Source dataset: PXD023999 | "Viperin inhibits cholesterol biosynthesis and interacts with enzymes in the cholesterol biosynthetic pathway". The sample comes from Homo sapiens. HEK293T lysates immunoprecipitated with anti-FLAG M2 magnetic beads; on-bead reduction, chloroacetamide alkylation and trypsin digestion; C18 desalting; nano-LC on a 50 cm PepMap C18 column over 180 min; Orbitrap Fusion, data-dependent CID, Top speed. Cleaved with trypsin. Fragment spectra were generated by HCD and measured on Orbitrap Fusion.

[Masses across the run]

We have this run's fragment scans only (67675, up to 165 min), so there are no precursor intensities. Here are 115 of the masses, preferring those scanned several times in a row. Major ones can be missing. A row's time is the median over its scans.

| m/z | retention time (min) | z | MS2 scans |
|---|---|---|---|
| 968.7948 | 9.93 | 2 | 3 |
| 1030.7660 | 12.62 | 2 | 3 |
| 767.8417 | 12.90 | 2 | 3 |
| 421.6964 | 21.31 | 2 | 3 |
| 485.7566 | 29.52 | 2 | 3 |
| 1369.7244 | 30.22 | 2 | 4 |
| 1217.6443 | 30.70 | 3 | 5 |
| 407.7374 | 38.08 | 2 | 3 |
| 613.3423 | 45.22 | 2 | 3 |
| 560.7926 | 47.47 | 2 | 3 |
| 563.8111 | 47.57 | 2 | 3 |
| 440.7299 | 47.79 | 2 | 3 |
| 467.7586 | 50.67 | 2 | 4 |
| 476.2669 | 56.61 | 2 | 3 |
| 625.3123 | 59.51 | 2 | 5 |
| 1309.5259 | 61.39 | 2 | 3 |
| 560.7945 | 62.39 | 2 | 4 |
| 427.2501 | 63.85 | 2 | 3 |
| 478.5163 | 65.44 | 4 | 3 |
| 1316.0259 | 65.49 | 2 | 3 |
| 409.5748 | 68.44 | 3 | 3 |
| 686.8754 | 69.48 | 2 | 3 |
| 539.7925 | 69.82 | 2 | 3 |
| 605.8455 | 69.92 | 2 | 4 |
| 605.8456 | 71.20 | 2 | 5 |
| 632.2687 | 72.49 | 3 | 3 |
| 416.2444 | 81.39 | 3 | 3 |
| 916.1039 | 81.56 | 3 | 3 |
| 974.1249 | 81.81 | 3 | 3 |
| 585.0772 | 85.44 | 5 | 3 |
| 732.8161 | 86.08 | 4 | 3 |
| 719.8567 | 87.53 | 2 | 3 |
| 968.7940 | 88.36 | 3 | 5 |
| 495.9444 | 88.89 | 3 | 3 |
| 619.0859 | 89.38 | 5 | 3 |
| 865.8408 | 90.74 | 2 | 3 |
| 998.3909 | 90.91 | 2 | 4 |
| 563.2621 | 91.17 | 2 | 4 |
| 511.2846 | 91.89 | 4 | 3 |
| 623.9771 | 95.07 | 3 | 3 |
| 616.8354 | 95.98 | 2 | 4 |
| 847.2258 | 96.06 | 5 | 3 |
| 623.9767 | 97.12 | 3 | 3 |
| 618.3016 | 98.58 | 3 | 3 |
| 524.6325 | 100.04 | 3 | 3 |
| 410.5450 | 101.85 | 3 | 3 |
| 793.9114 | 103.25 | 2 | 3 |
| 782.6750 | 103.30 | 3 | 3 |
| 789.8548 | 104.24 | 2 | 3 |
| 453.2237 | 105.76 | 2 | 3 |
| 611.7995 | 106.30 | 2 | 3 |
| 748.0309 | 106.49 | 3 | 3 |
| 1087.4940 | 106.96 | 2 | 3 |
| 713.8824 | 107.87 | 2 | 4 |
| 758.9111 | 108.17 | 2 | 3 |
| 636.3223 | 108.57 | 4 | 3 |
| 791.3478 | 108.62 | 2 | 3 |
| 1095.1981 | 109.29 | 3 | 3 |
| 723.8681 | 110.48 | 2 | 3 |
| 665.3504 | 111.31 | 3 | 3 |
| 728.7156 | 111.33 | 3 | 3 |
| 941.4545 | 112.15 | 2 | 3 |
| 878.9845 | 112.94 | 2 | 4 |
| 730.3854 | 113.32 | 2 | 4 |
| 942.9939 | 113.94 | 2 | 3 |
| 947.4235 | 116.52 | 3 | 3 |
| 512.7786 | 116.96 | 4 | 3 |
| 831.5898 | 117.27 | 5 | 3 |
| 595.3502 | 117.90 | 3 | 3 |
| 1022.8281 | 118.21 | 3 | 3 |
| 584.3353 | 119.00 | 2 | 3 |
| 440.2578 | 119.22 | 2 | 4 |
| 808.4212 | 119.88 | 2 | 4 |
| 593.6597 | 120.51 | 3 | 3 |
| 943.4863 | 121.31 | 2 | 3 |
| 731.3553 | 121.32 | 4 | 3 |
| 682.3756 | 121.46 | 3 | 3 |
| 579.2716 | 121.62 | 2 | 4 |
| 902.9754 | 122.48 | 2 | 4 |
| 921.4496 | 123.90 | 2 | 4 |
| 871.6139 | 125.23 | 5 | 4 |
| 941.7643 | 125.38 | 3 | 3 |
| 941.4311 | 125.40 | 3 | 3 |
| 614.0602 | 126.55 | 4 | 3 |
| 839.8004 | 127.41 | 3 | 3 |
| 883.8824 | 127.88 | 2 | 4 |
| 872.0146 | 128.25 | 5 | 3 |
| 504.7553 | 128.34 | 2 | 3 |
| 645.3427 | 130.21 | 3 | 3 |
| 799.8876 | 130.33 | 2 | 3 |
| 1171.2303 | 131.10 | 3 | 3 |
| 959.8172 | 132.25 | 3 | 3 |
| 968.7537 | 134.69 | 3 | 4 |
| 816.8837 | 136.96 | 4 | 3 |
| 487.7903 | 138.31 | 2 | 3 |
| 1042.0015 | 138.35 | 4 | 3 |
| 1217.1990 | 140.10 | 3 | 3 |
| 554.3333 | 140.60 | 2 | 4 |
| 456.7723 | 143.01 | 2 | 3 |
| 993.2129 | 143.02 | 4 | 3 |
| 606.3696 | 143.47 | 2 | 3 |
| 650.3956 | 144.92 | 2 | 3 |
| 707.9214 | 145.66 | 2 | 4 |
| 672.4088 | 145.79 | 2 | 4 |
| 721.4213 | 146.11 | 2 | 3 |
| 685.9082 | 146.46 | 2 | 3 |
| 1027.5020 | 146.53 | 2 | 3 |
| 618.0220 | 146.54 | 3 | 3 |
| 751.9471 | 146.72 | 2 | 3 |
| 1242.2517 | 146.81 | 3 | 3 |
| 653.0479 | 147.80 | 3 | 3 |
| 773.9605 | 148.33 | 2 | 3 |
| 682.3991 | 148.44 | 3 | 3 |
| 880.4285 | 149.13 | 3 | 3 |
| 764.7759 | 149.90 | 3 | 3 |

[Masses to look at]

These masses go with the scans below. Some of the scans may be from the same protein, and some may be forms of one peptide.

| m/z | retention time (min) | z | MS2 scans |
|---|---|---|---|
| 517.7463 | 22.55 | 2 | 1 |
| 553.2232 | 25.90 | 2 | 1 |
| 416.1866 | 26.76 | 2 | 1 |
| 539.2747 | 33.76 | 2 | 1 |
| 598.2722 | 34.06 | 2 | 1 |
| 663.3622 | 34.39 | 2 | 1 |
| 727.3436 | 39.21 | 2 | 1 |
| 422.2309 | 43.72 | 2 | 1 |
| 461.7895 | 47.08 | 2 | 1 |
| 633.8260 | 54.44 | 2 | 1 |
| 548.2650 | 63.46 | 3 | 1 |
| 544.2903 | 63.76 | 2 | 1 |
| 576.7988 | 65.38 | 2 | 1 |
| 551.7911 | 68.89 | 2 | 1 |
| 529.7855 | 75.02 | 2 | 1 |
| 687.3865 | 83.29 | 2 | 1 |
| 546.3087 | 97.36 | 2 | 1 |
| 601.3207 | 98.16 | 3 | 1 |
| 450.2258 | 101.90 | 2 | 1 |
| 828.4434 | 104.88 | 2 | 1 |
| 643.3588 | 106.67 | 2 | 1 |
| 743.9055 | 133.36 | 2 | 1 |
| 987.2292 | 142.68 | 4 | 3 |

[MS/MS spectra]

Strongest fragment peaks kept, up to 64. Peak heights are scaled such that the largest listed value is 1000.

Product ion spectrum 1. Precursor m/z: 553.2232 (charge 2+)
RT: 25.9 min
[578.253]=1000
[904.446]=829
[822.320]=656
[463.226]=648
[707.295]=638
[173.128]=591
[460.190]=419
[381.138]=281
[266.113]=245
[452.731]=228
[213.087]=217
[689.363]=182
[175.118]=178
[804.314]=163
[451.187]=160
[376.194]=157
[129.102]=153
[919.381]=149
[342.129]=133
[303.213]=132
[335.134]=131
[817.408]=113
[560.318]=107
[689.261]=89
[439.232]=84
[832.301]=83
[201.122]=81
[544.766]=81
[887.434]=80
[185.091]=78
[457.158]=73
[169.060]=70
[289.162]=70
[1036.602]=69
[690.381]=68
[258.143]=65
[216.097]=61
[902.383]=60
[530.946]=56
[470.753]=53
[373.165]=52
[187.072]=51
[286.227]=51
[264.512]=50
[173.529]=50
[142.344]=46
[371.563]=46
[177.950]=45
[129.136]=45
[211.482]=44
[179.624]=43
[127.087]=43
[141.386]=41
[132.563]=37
Proposed sequence: EGPDEDSSNR
Estimated confidence: firm
Also possible: n/a
From: Protein disulfide-isomerase A4 (PDIA4, P13667)
Assignments: 175.118: y1+, 289.162: y2+, 376.194: y3+, 463.226: y4+, 578.253: y5+, 707.295: y6+, 822.320: y7+, 919.381: y8+, 460.190: y8++, 187.072: b2+, 804.314: y7-H2O+, 451.187: y8-H2O++, 169.060: b2-H2O+, 266.113: b3-H2O+, 381.138: b4-H2O+, 185.091: PD-CO internal, 213.087: PD internal, 342.129: PDE internal, 457.158: PDED internal

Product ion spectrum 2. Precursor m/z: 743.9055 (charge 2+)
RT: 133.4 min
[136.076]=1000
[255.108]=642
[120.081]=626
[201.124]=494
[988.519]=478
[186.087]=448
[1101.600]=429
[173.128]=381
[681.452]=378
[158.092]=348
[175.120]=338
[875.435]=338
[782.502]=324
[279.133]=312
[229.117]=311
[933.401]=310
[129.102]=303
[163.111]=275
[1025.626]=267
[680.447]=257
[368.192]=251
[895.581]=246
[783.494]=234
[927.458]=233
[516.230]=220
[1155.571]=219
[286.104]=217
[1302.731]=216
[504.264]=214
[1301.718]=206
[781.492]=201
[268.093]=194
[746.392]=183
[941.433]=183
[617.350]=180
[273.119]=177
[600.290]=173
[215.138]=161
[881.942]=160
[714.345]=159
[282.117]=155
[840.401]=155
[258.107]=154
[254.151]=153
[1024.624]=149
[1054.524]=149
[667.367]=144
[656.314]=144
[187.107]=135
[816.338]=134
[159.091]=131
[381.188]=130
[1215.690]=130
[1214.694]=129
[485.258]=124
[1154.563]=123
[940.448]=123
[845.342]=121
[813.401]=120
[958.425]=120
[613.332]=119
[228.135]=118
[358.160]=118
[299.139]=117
Proposed sequence: NASILLEELDLEK
Estimated confidence: firm
Also possible: n/a
From: Ankyrin repeat domain-containing protein 17 (ANKRD17, O75179)
Assignments: 504.264: y4+, 617.350: y5+, 746.392: y6+, 875.435: y7+, 988.519: y8+, 1101.600: y9+, 1214.694: y10+, 1301.718: y11+, 186.087: b2+, 273.119: b3+, 129.102: y1-H2O+, 255.108: b3-H2O+, 368.192: b4-H2O+, 158.092: a2+, 358.160: ELD internal, 485.258: LLEE internal, 1215.690: y10+ M+1, 1302.731: y11+ M+1

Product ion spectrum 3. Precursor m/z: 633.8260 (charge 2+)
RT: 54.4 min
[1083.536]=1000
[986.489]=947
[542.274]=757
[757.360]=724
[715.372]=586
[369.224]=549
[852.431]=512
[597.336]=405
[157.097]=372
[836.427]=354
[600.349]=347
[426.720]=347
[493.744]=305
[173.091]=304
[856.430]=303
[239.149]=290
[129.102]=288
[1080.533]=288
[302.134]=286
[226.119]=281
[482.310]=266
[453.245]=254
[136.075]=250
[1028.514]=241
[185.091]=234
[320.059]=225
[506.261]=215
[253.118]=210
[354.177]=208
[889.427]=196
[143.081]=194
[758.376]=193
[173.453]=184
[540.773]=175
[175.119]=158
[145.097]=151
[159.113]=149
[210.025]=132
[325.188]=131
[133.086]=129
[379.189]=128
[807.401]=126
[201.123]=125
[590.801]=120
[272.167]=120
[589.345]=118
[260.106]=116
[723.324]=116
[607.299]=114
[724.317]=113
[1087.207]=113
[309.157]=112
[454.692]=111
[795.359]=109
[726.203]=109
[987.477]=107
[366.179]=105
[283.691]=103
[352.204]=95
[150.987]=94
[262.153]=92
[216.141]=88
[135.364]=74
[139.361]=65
Proposed sequence: SVDIHDSIQPR
Estimated confidence: firm
Also possible: n/a
From: Brefeldin A-inhibited guanine nucleotide-exchange protein 1 (ARFGEF1, Q9Y6D6)
Assignments: 175.119: y1+, 600.349: y5+, 715.372: y6+, 852.431: y7+, 426.720: y7++, 1080.533: y9+, 540.773: y9++, 302.134: b3+, 159.113: a2+

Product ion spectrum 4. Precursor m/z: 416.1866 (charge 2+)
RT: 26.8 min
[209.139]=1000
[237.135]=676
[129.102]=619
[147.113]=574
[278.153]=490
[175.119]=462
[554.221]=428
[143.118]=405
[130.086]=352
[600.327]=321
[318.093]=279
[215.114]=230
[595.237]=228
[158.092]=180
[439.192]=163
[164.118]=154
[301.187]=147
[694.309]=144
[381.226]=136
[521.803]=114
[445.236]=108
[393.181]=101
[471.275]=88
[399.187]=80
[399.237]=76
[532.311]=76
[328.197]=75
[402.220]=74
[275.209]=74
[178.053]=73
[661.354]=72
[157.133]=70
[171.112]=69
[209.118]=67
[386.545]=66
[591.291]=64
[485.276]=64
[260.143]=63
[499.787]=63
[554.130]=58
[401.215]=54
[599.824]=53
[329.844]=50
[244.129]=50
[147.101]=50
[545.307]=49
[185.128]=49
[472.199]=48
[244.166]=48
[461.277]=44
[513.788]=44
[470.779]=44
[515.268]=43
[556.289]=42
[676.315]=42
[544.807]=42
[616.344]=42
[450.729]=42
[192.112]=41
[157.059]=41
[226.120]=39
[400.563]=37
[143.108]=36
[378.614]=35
Proposed sequence: HVSDDMK
Estimated confidence: firm
Also possible: n/a
From: Adenylyl cyclase-associated protein 1 (CAP1, Q01518)
Assignments: 147.113: y1+, 278.153: y2+, 393.181: y3+, 595.237: y5+, 694.309: y6+, 237.135: b2+, 439.192: b4+, 554.221: b5+, 129.102: y1-H2O+, 130.086: y1-NH3+, 260.143: y2-H2O+, 209.139: a2+, 318.093: SDD internal

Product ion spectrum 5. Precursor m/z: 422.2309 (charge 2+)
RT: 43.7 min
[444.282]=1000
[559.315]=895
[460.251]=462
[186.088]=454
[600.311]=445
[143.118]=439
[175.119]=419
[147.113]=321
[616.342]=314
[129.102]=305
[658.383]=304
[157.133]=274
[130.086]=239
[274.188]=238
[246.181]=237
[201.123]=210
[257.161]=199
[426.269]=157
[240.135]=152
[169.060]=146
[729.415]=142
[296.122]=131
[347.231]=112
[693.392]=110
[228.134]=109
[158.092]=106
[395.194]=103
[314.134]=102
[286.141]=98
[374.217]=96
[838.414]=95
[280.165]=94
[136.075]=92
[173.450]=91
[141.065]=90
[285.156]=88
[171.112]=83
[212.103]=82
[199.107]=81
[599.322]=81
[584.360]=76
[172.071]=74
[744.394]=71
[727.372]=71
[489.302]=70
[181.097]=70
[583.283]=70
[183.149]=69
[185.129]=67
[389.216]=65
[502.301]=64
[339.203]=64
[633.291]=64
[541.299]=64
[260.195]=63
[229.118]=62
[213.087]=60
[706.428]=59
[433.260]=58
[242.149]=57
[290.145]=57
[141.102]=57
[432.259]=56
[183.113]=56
Proposed sequence: GGGIDPTVK
Estimated confidence: firm
Also possible: n/a
From: Gem-associated protein 5 (GEMIN5, Q8TEQ6)
Assignments: 147.113: y1+, 246.181: y2+, 347.231: y3+, 444.282: y4+, 559.315: y5+, 729.415: y7+, 172.071: b3+, 285.156: b4+, 129.102: y1-H2O+, 130.086: y1-NH3+, 426.269: y4-H2O+, 541.299: y5-H2O+, 257.161: a4+, 228.134: GGI internal, 286.141: GID internal, 296.122: DPT-H2O internal, 314.134: DPT internal

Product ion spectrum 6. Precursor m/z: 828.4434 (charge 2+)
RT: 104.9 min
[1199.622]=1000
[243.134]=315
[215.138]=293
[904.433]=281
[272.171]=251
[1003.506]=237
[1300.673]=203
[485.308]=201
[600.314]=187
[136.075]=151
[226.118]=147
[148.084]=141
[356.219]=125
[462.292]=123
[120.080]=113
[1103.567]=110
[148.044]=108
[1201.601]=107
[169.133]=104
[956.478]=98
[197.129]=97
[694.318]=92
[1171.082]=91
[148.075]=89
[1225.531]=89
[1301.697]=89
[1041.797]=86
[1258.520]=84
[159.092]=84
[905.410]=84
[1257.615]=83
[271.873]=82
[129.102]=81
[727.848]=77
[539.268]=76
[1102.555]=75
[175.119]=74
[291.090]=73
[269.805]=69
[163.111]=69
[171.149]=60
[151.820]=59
Proposed sequence: LEITPVVC[Carbamidomethyl]NVEQVR
Estimated confidence: firm
Also possible: n/a
From: Dachshund homolog 1 (DACH1, Q9UI36)
Assignments: 175.119: y1+, 904.433: y7+, 1003.506: y8+, 1199.622: y10+, 600.314: y10++, 1300.673: y11+, 243.134: b2+, 356.219: b3+, 215.138: a2+, 169.133: PV-CO internal, 197.129: PV internal

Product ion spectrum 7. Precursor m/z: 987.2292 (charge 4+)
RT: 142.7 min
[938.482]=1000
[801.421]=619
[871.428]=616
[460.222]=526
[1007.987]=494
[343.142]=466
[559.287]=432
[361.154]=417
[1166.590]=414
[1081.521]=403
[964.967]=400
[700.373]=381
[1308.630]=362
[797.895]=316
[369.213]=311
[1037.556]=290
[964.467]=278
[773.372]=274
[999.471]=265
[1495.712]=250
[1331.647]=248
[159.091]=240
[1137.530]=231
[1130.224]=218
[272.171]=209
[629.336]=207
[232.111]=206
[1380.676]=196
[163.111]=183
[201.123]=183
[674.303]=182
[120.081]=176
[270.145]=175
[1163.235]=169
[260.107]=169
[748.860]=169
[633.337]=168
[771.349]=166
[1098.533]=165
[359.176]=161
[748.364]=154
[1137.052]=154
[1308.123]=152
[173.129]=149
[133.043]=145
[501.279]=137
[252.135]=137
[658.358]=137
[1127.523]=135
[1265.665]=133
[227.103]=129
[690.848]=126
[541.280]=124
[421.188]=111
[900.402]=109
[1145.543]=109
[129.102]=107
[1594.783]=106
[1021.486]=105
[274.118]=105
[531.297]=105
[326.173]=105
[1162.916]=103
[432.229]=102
Proposed sequence: VTC[Carbamidomethyl]VVVDISKDDPEVQFSWFVDDVEVHTAQTQPR
Estimated confidence: firm
Also possible: n/a
Assignments: 272.171: y2+, 501.279: y4+, 629.336: y5+, 700.373: y6+, 801.421: y7+, 938.482: y8+, 1037.556: y9+, 1166.590: y10+, 1265.665: y11+, 633.337: y11++, 1380.676: y12+, 690.848: y12++, 1495.712: y13+, 748.364: y13++, 1594.783: y14+, 797.895: y14++, 871.428: y15++, 964.467: y16++, 1007.987: y17++, 1081.521: y18++, 1145.543: y19++, 1308.123: y22++, 201.123: b2+, 361.154: b3+, 460.222: b4+, 559.287: b5+, 658.358: b6+, 1331.647: b12+, 999.471: y17-NH3++, 343.142: b3-H2O+, 541.280: b5-H2O+, 173.129: a2+, 432.229: a4+, 531.297: a5+, 227.103: PE internal, 232.111: C[Carbamidomethyl]V-CO internal, 260.107: C[Carbamidomethyl]V internal, 274.118: SW internal, 326.173: PEV internal, 359.176: C[Carbamidomethyl]VV internal, 421.188: FSW internal, 120.081: immonium F, 133.043: immonium C(cam), 159.091: immonium W, 748.860: y13++ M+1, 964.967: y16++ M+1, 1308.630: y22++ M+1

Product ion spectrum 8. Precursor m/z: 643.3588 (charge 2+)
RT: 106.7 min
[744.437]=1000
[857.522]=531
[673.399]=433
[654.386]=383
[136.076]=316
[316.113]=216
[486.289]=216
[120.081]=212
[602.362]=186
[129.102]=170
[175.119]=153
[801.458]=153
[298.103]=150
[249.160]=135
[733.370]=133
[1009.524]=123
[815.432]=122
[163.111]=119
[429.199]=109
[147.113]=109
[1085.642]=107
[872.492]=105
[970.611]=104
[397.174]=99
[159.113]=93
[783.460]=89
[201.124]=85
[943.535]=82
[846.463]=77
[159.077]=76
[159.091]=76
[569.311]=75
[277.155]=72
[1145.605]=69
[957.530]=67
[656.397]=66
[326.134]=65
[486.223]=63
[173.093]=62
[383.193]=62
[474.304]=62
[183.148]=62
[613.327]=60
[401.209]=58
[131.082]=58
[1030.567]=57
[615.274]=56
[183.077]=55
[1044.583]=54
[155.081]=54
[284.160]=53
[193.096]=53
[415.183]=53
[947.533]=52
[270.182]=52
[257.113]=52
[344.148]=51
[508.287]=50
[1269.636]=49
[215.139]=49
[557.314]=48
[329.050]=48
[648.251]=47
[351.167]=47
Proposed sequence: EADLLAAQSLVR
Estimated confidence: firm
Also possible: n/a
From: Huntingtin-interacting protein 1-related protein (HIP1R, O75146)
Assignments: 175.119: y1+, 474.304: y4+, 602.362: y5+, 673.399: y6+, 744.437: y7+, 857.522: y8+, 970.611: y9+, 1085.642: y10+, 316.113: b3+, 429.199: b4+, 183.077: b2-H2O+, 298.103: b3-H2O+, 173.093: a2+, 201.124: SL internal

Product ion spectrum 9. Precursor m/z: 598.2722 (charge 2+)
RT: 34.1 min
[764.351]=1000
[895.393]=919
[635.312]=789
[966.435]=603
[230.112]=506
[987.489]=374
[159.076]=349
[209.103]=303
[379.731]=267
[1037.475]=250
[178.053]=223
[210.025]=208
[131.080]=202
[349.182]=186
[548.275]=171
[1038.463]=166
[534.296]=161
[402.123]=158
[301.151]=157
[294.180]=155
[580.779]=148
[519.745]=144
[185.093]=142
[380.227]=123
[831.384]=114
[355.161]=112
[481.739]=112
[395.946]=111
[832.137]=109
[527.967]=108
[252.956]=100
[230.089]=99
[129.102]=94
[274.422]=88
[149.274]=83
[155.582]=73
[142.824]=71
Proposed sequence: SAAAMESAQSSR
Estimated confidence: firm
Also possible: n/a
From: DNA-binding protein RFX5 (RFX5, P48382)
Assignments: 349.182: y3+, 548.275: y5+, 635.312: y6+, 764.351: y7+, 895.393: y8+, 966.435: y9+, 1037.475: y10+, 159.076: b2+, 230.112: b3+, 301.151: b4+, 131.080: a2+

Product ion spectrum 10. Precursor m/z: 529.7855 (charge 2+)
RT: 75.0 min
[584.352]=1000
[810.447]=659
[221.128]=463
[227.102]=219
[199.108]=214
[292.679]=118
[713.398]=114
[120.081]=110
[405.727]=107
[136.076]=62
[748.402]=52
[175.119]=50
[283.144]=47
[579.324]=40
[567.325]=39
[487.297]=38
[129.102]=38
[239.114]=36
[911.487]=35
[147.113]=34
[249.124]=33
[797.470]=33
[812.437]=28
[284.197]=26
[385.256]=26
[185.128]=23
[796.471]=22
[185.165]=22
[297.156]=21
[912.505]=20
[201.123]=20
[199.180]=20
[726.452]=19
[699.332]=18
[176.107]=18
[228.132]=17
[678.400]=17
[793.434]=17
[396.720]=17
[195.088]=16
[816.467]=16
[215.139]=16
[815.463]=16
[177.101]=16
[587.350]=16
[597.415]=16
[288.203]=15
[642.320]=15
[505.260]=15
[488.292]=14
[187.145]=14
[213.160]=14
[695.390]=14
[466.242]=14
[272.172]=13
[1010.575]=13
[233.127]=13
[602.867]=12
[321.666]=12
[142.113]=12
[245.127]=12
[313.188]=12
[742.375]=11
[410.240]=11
Proposed sequence: TFPEPAQLR
Estimated confidence: firm
Also possible: n/a
From: Zinc finger protein 579 (ZNF579, Q8NAF0)
Assignments: 175.119: y1+, 288.203: y2+, 487.297: y4+, 584.352: y5+, 292.679: y5++, 713.398: y6+, 810.447: y7+, 405.727: y7++, 249.124: b2+, 567.325: y5-NH3+, 695.390: y6-H2O+, 396.720: y7-H2O++, 221.128: a2+, 199.108: PE-CO internal, 227.102: PE internal, 245.127: FP internal, 297.156: PAQ internal, 313.188: AQL internal, 410.240: PAQL internal, 120.081: immonium F

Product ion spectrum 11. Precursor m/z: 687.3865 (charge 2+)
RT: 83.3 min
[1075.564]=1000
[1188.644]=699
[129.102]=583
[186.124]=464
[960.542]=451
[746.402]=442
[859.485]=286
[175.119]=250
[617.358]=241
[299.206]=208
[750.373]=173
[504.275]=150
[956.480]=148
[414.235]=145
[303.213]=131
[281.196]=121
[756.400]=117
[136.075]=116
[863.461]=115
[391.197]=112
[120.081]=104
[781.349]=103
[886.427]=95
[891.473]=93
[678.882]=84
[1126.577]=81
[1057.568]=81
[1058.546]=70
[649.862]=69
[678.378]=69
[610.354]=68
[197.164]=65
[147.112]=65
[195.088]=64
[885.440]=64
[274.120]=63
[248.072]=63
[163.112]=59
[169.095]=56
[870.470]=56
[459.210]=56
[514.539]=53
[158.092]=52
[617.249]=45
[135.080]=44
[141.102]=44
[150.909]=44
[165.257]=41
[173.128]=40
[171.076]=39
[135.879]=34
Proposed sequence: GKIDTIEIITDR
Estimated confidence: firm
Also possible: n/a
From: Heterogeneous nuclear ribonucleoproteins A2/B1 (HNRNPA2B1, P22626)
Assignments: 175.119: y1+, 391.197: y3+, 504.275: y4+, 617.358: y5+, 746.402: y6+, 859.485: y7+, 960.542: y8+, 1075.564: y9+, 1188.644: y10+, 186.124: b2+, 299.206: b3+, 414.235: b4+, 158.092: y1-NH3+, 1057.568: y9-H2O+, 1058.546: y9-NH3+, 649.862: y11-H2O++, 169.095: b2-NH3+, 281.196: b3-H2O+, 610.354: b6-H2O+, 678.378: p-H2O++, 678.882: p-NH3++, 459.210: DTIE internal

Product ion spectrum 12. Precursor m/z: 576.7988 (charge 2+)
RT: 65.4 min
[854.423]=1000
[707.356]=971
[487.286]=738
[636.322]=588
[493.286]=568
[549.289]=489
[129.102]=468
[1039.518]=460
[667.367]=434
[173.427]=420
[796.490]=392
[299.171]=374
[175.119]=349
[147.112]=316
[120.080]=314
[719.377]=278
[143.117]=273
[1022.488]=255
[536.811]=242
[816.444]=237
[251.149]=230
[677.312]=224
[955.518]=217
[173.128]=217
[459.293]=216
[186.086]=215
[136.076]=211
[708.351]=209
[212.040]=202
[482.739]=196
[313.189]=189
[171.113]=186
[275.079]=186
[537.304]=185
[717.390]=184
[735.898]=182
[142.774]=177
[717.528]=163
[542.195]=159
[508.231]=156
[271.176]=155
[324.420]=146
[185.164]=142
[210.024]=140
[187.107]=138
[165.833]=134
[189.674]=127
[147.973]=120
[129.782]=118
Proposed sequence: LGQFASSSLDK
Estimated confidence: firm
Also possible: n/a
From: Ecto-ADP-ribosyltransferase 5 (ART5, Q96L15)
Assignments: 147.112: y1+, 549.289: y5+, 636.322: y6+, 707.356: y7+, 854.423: y8+, 1039.518: y10+, 171.113: b2+, 299.171: b3+, 129.102: y1-H2O+, 482.739: y9-H2O++, 1022.488: y10-NH3+, 143.117: a2+, 271.176: a3+, 120.080: immonium F

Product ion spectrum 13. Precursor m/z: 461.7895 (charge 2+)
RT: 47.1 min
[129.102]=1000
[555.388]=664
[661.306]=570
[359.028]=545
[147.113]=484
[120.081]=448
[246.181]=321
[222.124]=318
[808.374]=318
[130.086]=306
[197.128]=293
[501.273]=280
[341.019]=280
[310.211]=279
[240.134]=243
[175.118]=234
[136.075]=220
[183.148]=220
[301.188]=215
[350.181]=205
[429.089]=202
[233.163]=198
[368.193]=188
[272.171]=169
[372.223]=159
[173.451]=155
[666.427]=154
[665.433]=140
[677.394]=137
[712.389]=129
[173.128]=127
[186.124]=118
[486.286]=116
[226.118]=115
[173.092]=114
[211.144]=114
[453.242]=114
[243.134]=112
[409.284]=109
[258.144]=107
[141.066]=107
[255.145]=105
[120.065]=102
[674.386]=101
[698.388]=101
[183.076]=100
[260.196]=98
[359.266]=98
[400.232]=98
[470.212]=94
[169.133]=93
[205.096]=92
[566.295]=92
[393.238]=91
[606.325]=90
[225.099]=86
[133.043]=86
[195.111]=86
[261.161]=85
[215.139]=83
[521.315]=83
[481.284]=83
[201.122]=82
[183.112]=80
Proposed sequence: unknown

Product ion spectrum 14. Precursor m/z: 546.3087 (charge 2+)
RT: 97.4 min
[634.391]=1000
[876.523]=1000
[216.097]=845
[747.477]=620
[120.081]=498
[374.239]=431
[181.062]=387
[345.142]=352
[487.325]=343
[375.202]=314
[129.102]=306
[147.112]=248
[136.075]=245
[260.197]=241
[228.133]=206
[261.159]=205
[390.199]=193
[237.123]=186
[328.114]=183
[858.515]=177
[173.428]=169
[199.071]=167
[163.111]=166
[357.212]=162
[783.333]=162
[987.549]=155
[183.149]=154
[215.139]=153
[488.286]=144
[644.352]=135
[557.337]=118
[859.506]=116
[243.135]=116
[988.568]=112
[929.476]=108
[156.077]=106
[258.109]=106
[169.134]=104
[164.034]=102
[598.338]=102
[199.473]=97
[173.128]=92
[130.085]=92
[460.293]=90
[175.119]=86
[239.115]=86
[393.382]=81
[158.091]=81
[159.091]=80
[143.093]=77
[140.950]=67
Proposed sequence: SQEIFLNLK
Estimated confidence: firm
Also possible: n/a
From: Kinetochore protein Nuf2 (NUF2, Q9BZD4)
Assignments: 147.112: y1+, 260.197: y2+, 374.239: y3+, 487.325: y4+, 634.391: y5+, 747.477: y6+, 876.523: y7+, 216.097: b2+, 345.142: b3+, 129.102: y1-H2O+, 130.085: y1-NH3+, 357.212: y3-NH3+, 858.515: y7-H2O+, 987.549: y8-NH3+, 199.071: b2-NH3+, 328.114: b3-NH3+, 215.139: EI-CO internal, 228.133: LN internal, 243.135: EI internal, 258.109: QE internal, 261.159: IF internal, 375.202: FLN internal, 390.199: EIF internal, 488.286: IFLN internal, 120.081: immonium F

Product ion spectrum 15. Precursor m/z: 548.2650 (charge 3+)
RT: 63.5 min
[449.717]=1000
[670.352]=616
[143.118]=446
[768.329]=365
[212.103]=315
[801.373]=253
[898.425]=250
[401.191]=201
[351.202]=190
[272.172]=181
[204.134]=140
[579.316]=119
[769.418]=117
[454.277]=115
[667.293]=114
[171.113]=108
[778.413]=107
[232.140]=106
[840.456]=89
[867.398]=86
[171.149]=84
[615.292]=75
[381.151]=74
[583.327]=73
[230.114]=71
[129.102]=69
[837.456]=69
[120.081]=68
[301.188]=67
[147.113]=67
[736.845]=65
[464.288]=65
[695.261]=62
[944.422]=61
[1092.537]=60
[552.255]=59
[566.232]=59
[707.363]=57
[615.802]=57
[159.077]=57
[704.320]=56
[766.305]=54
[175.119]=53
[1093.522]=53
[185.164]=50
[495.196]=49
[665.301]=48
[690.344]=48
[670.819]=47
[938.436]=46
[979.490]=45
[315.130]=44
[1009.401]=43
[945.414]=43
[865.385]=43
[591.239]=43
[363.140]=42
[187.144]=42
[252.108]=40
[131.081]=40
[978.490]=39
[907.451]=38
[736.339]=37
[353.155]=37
Proposed sequence: AVDQHNAEAQDIFGK
Estimated confidence: firm
Also possible: n/a
From: Kinesin-like protein KIF11 (KIF11, P52732)
Assignments: 147.113: y1+, 204.134: y2+, 351.202: y3+, 464.288: y4+, 579.316: y5+, 707.363: y6+, 778.413: y7+, 907.451: y8+, 978.490: y9+, 1092.537: y10+, 615.292: y11++, 736.845: y13++, 171.113: b2+, 665.301: b6+, 736.339: b7+, 865.385: b8+, 129.102: y1-H2O+, 690.344: y6-NH3+, 670.819: y12-NH3++, 143.118: a2+, 315.130: NAE internal, 381.151: DQH internal, 495.196: DQHN internal, 120.081: immonium F, 979.490: y9+ M+1
Likely interfering peptide: VVPPLDEDGR (2+), giving 175.119: y1+, 232.140: y2+, 591.239: y5+, 704.320: y6+, 801.373: y7+, 898.425: y8+

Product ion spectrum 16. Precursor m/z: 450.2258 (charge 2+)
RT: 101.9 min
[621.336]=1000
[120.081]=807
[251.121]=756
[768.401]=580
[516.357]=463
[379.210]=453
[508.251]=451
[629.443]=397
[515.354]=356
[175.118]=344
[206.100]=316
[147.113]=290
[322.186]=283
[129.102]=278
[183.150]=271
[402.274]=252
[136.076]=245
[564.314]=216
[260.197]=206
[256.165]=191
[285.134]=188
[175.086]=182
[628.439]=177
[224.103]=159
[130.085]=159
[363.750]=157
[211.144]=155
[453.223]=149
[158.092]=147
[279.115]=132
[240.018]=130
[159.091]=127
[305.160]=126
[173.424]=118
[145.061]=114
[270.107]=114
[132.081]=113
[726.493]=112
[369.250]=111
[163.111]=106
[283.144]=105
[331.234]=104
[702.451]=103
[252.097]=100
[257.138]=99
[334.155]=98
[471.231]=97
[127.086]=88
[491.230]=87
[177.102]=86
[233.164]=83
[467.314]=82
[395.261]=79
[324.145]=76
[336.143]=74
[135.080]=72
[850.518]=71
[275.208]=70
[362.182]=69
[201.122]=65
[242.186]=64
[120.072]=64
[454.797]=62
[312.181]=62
Proposed sequence: MFLEGFR
Estimated confidence: firm
Also possible: n/a
From: Brefeldin A-inhibited guanine nucleotide-exchange protein 1 (ARFGEF1, Q9Y6D6)
Assignments: 175.118: y1+, 322.186: y2+, 379.210: y3+, 508.251: y4+, 621.336: y5+, 768.401: y6+, 279.115: b2+, 158.092: y1-NH3+, 305.160: y2-NH3+, 362.182: y3-NH3+, 251.121: a2+, 120.081: immonium F
Likely interfering peptide: DGPLLAALK (2+), giving 147.113: y1+, 260.197: y2+, 270.107: b3+, 331.234: y3+, 515.354: y5+, 628.439: y6+

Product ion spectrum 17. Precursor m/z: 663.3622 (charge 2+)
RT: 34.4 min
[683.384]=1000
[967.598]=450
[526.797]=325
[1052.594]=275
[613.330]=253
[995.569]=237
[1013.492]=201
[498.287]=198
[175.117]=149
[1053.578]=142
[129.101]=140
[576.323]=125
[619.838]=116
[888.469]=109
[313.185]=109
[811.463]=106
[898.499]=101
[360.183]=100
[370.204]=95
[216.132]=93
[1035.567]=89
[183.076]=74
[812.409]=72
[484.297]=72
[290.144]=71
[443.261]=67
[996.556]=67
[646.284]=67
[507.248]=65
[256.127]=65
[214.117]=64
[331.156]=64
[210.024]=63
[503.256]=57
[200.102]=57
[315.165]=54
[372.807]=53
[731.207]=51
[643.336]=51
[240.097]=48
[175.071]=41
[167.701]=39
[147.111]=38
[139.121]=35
Proposed sequence: SSVGPSKPVSQPR
Estimated confidence: firm
Also possible: n/a
From: Spindlin-1 (SPIN1, Q9Y657)
Assignments: 175.117: y1+, 683.384: y6+, 811.463: y7+, 898.499: y8+, 995.569: y9+, 498.287: y9++, 1052.594: y10+, 526.797: y10++, 576.323: y11++, 619.838: y12++, 175.071: b2+, 331.156: b4+, 643.336: b7+, 1035.567: y10-NH3+, 256.127: b3-H2O+, 216.132: SK internal, 313.185: PSK internal, 315.165: VSQ internal, 370.204: GPSK internal

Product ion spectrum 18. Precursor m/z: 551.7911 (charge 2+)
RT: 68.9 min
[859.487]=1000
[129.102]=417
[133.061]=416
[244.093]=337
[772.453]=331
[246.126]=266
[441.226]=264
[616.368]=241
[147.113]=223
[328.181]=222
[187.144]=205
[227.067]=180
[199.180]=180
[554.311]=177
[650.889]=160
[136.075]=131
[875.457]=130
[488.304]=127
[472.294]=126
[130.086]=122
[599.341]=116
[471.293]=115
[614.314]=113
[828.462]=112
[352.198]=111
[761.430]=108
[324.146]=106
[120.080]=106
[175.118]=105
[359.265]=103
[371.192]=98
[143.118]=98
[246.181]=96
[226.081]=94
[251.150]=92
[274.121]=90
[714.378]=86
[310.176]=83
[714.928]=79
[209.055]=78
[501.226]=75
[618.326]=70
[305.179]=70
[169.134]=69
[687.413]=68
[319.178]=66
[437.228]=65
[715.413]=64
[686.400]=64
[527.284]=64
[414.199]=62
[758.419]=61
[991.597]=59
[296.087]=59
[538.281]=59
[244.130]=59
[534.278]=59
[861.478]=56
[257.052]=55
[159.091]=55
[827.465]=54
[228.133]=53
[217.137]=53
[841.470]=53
Proposed sequence: DQSGVQELVK
Estimated confidence: firm
Also possible: n/a
From: Armadillo repeat-containing protein 6 (ARMC6, Q6NXE6)
Assignments: 147.113: y1+, 246.181: y2+, 359.265: y3+, 488.304: y4+, 616.368: y5+, 772.453: y7+, 859.487: y8+, 244.093: b2+, 129.102: y1-H2O+, 130.086: y1-NH3+, 599.341: y5-NH3+, 841.470: y8-H2O+, 226.081: b2-H2O+, 227.067: b2-NH3+, 244.130: SGV internal, 371.192: QEL internal, 414.199: GVQE internal

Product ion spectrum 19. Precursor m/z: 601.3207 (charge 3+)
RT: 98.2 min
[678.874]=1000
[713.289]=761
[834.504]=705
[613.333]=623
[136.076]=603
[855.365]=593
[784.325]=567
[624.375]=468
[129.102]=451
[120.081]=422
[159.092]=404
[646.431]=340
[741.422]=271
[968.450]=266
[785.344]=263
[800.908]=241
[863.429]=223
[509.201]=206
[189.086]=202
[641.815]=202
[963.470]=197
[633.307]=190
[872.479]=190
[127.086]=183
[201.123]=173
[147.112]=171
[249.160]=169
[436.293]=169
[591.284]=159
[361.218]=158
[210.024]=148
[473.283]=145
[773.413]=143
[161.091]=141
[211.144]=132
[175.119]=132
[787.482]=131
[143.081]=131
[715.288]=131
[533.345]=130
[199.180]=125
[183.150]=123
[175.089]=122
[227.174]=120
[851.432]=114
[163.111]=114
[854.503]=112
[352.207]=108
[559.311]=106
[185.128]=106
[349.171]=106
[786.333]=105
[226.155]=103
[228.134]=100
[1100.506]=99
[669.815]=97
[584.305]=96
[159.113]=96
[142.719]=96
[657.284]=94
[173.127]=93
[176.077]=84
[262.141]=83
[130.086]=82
Proposed sequence: STPKPIPILAAGFC[Carbamidomethyl]SDK
Estimated confidence: firm
Also possible: n/a
From: WD repeat-containing protein 43 (WDR43, Q15061)
Assignments: 147.112: y1+, 262.141: y2+, 349.171: y3+, 175.089: y3++, 509.201: y4+, 713.289: y6+, 784.325: y7+, 855.365: y8+, 968.450: y9+, 189.086: b2+, 624.375: b6+, 361.218: b7++, 834.504: b8+, 129.102: y1-H2O+, 130.086: y1-NH3+, 352.207: b7-H2O++, 161.091: a2+, 436.293: PKPI internal, 533.345: PKPIP internal, 646.431: PKPIPI internal, 120.081: immonium F

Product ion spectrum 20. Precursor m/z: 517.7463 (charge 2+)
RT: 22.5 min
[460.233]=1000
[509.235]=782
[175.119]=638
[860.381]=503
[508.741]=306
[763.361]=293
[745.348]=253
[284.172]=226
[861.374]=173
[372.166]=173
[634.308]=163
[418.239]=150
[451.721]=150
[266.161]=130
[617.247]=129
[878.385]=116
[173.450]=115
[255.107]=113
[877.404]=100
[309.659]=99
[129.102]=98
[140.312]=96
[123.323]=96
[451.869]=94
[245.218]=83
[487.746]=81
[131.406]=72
Proposed sequence: DRESEKDR
Estimated confidence: firm
Also possible: n/a
From: Pre-mRNA-processing factor 40 homolog A (PRPF40A, O75400)
Assignments: 175.119: y1+, 418.239: y3+, 634.308: y5+, 763.361: y6+, 460.233: y7++, 617.247: b5+, 745.348: b6+, 860.381: b7+, 451.721: y7-NH3++, 255.107: b2-NH3+, 508.741: p-H2O++, 509.235: p-NH3++

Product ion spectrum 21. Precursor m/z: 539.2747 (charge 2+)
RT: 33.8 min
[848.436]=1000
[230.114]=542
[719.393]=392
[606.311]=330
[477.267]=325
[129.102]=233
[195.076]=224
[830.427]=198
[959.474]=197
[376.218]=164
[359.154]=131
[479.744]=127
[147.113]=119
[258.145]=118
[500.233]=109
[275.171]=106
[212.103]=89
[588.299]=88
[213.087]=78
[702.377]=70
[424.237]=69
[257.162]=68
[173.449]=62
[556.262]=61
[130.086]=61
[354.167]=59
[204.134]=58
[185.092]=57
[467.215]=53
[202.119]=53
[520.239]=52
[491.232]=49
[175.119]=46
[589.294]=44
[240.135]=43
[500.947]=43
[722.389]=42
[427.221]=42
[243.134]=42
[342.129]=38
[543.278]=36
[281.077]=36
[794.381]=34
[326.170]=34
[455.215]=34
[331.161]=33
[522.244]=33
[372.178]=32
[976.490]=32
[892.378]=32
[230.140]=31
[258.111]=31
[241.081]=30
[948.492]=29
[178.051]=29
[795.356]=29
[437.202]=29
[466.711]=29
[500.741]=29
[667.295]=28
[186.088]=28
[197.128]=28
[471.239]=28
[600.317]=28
Proposed sequence: TQELETTQK
Estimated confidence: firm
Also possible: n/a
From: Kinesin-like protein KIF11 (KIF11, P52732)
Assignments: 147.113: y1+, 275.171: y2+, 376.218: y3+, 477.267: y4+, 606.311: y5+, 719.393: y6+, 848.436: y7+, 976.490: y8+, 230.114: b2+, 359.154: b3+, 129.102: y1-H2O+, 130.086: y1-NH3+, 257.162: y2-H2O+, 258.145: y2-NH3+, 588.299: y5-H2O+, 830.427: y7-H2O+, 959.474: y8-NH3+, 479.744: y8-H2O++, 212.103: b2-H2O+, 213.087: b2-NH3+, 342.129: b3-NH3+, 455.215: b4-NH3+, 202.119: a2+, 331.161: a3+, 243.134: EL internal, 354.167: ELE-H2O internal, 372.178: ELE internal, 500.233: QELE internal

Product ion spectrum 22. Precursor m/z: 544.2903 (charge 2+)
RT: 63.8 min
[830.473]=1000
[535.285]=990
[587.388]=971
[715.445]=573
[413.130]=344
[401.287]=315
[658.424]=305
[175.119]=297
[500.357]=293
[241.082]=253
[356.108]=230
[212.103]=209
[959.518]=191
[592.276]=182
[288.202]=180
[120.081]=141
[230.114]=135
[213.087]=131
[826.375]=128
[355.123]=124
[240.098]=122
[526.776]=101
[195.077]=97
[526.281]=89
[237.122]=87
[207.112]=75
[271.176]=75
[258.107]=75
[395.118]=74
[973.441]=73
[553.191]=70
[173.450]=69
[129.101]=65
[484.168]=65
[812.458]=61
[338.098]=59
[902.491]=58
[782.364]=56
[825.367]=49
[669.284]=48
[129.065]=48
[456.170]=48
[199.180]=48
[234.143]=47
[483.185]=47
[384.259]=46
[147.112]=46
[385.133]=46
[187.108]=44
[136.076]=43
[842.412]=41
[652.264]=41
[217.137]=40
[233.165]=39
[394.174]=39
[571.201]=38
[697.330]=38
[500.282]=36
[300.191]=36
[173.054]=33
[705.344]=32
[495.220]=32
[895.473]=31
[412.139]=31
Proposed sequence: QEKIEGDLR
Estimated confidence: good
Also possible: n/a
From: Titin (TTN, Q8WZ42)
Assignments: 175.119: y1+, 288.202: y2+, 830.473: y7+, 959.518: y8+, 258.107: b2+, 271.176: y2-NH3+, 812.458: y7-H2O+, 240.098: b2-H2O+, 241.082: b2-NH3+, 782.364: b7-H2O+, 230.114: a2+, 535.285: p-H2O++

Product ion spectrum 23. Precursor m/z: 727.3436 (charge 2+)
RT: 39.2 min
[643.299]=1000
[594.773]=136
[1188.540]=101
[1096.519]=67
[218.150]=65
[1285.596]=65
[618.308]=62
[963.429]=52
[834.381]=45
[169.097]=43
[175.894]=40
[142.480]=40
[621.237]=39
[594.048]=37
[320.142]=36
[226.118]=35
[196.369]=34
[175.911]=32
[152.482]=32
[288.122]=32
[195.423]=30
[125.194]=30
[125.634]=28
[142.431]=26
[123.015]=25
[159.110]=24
Proposed sequence: PAPPQEESPSSEAK
Estimated confidence: good
Also possible: n/a
From: MAP7 domain-containing protein 1 (MAP7D1, Q3KQU3)
Assignments: 218.150: y2+, 618.308: y6+, 834.381: y8+, 963.429: y9+, 1188.540: y11+, 594.773: y11++, 1285.596: y12+, 643.299: y12++, 169.097: b2+, 226.118: PQ internal

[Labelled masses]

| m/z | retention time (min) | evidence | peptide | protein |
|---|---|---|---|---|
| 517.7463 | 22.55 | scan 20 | DRESEKDR | PRPF40A |
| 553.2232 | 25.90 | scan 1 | EGPDEDSSNR | PDIA4 |
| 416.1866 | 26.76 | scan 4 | HVSDDMK | CAP1 |
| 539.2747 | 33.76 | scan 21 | TQELETTQK | KIF11 |
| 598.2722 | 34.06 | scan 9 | SAAAMESAQSSR | RFX5 |
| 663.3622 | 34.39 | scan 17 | SSVGPSKPVSQPR | SPIN1 |
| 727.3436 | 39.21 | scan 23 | PAPPQEESPSSEAK | MAP7D1 |
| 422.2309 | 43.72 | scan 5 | GGGIDPTVK | GEMIN5 |
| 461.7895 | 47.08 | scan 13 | unlabelled | - |
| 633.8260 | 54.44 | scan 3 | SVDIHDSIQPR | ARFGEF1 |
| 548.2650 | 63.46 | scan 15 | AVDQHNAEAQDIFGK | KIF11 |
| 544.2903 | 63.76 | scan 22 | QEKIEGDLR | TTN |
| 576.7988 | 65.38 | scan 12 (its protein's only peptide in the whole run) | LGQFASSSLDK | ART5 (rests on one peptide) |
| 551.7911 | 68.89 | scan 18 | DQSGVQELVK | ARMC6 |
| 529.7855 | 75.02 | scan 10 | TFPEPAQLR | ZNF579 |
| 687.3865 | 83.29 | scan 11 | GKIDTIEIITDR | HNRNPA2B1 |
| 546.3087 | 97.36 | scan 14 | SQEIFLNLK | NUF2 |
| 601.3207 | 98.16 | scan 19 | STPKPIPILAAGFC[Carbamidomethyl]SDK | WDR43 |
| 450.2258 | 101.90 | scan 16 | MFLEGFR | ARFGEF1 |
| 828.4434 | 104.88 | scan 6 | LEITPVVC[Carbamidomethyl]NVEQVR | DACH1 |
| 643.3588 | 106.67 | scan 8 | EADLLAAQSLVR | HIP1R |
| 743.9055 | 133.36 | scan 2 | NASILLEELDLEK | ANKRD17 |
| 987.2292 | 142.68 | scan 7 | VTC[Carbamidomethyl]VVVDISKDDPEVQFSWFVDDVEVHTAQTQPR | - |

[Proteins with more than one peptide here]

- Scans 3 and 16: 2 peptides of Brefeldin A-inhibited guanine nucleotide-exchange protein 1 (ARFGEF1, Q9Y6D6). These scans cover residues 783-789 and 1569-1579 of its 1849 residues.
- Scans 15 and 21: 2 peptides of Kinesin-like protein KIF11 (KIF11, P52732). These scans cover residues 458-466 and 522-536 of its 1056 residues.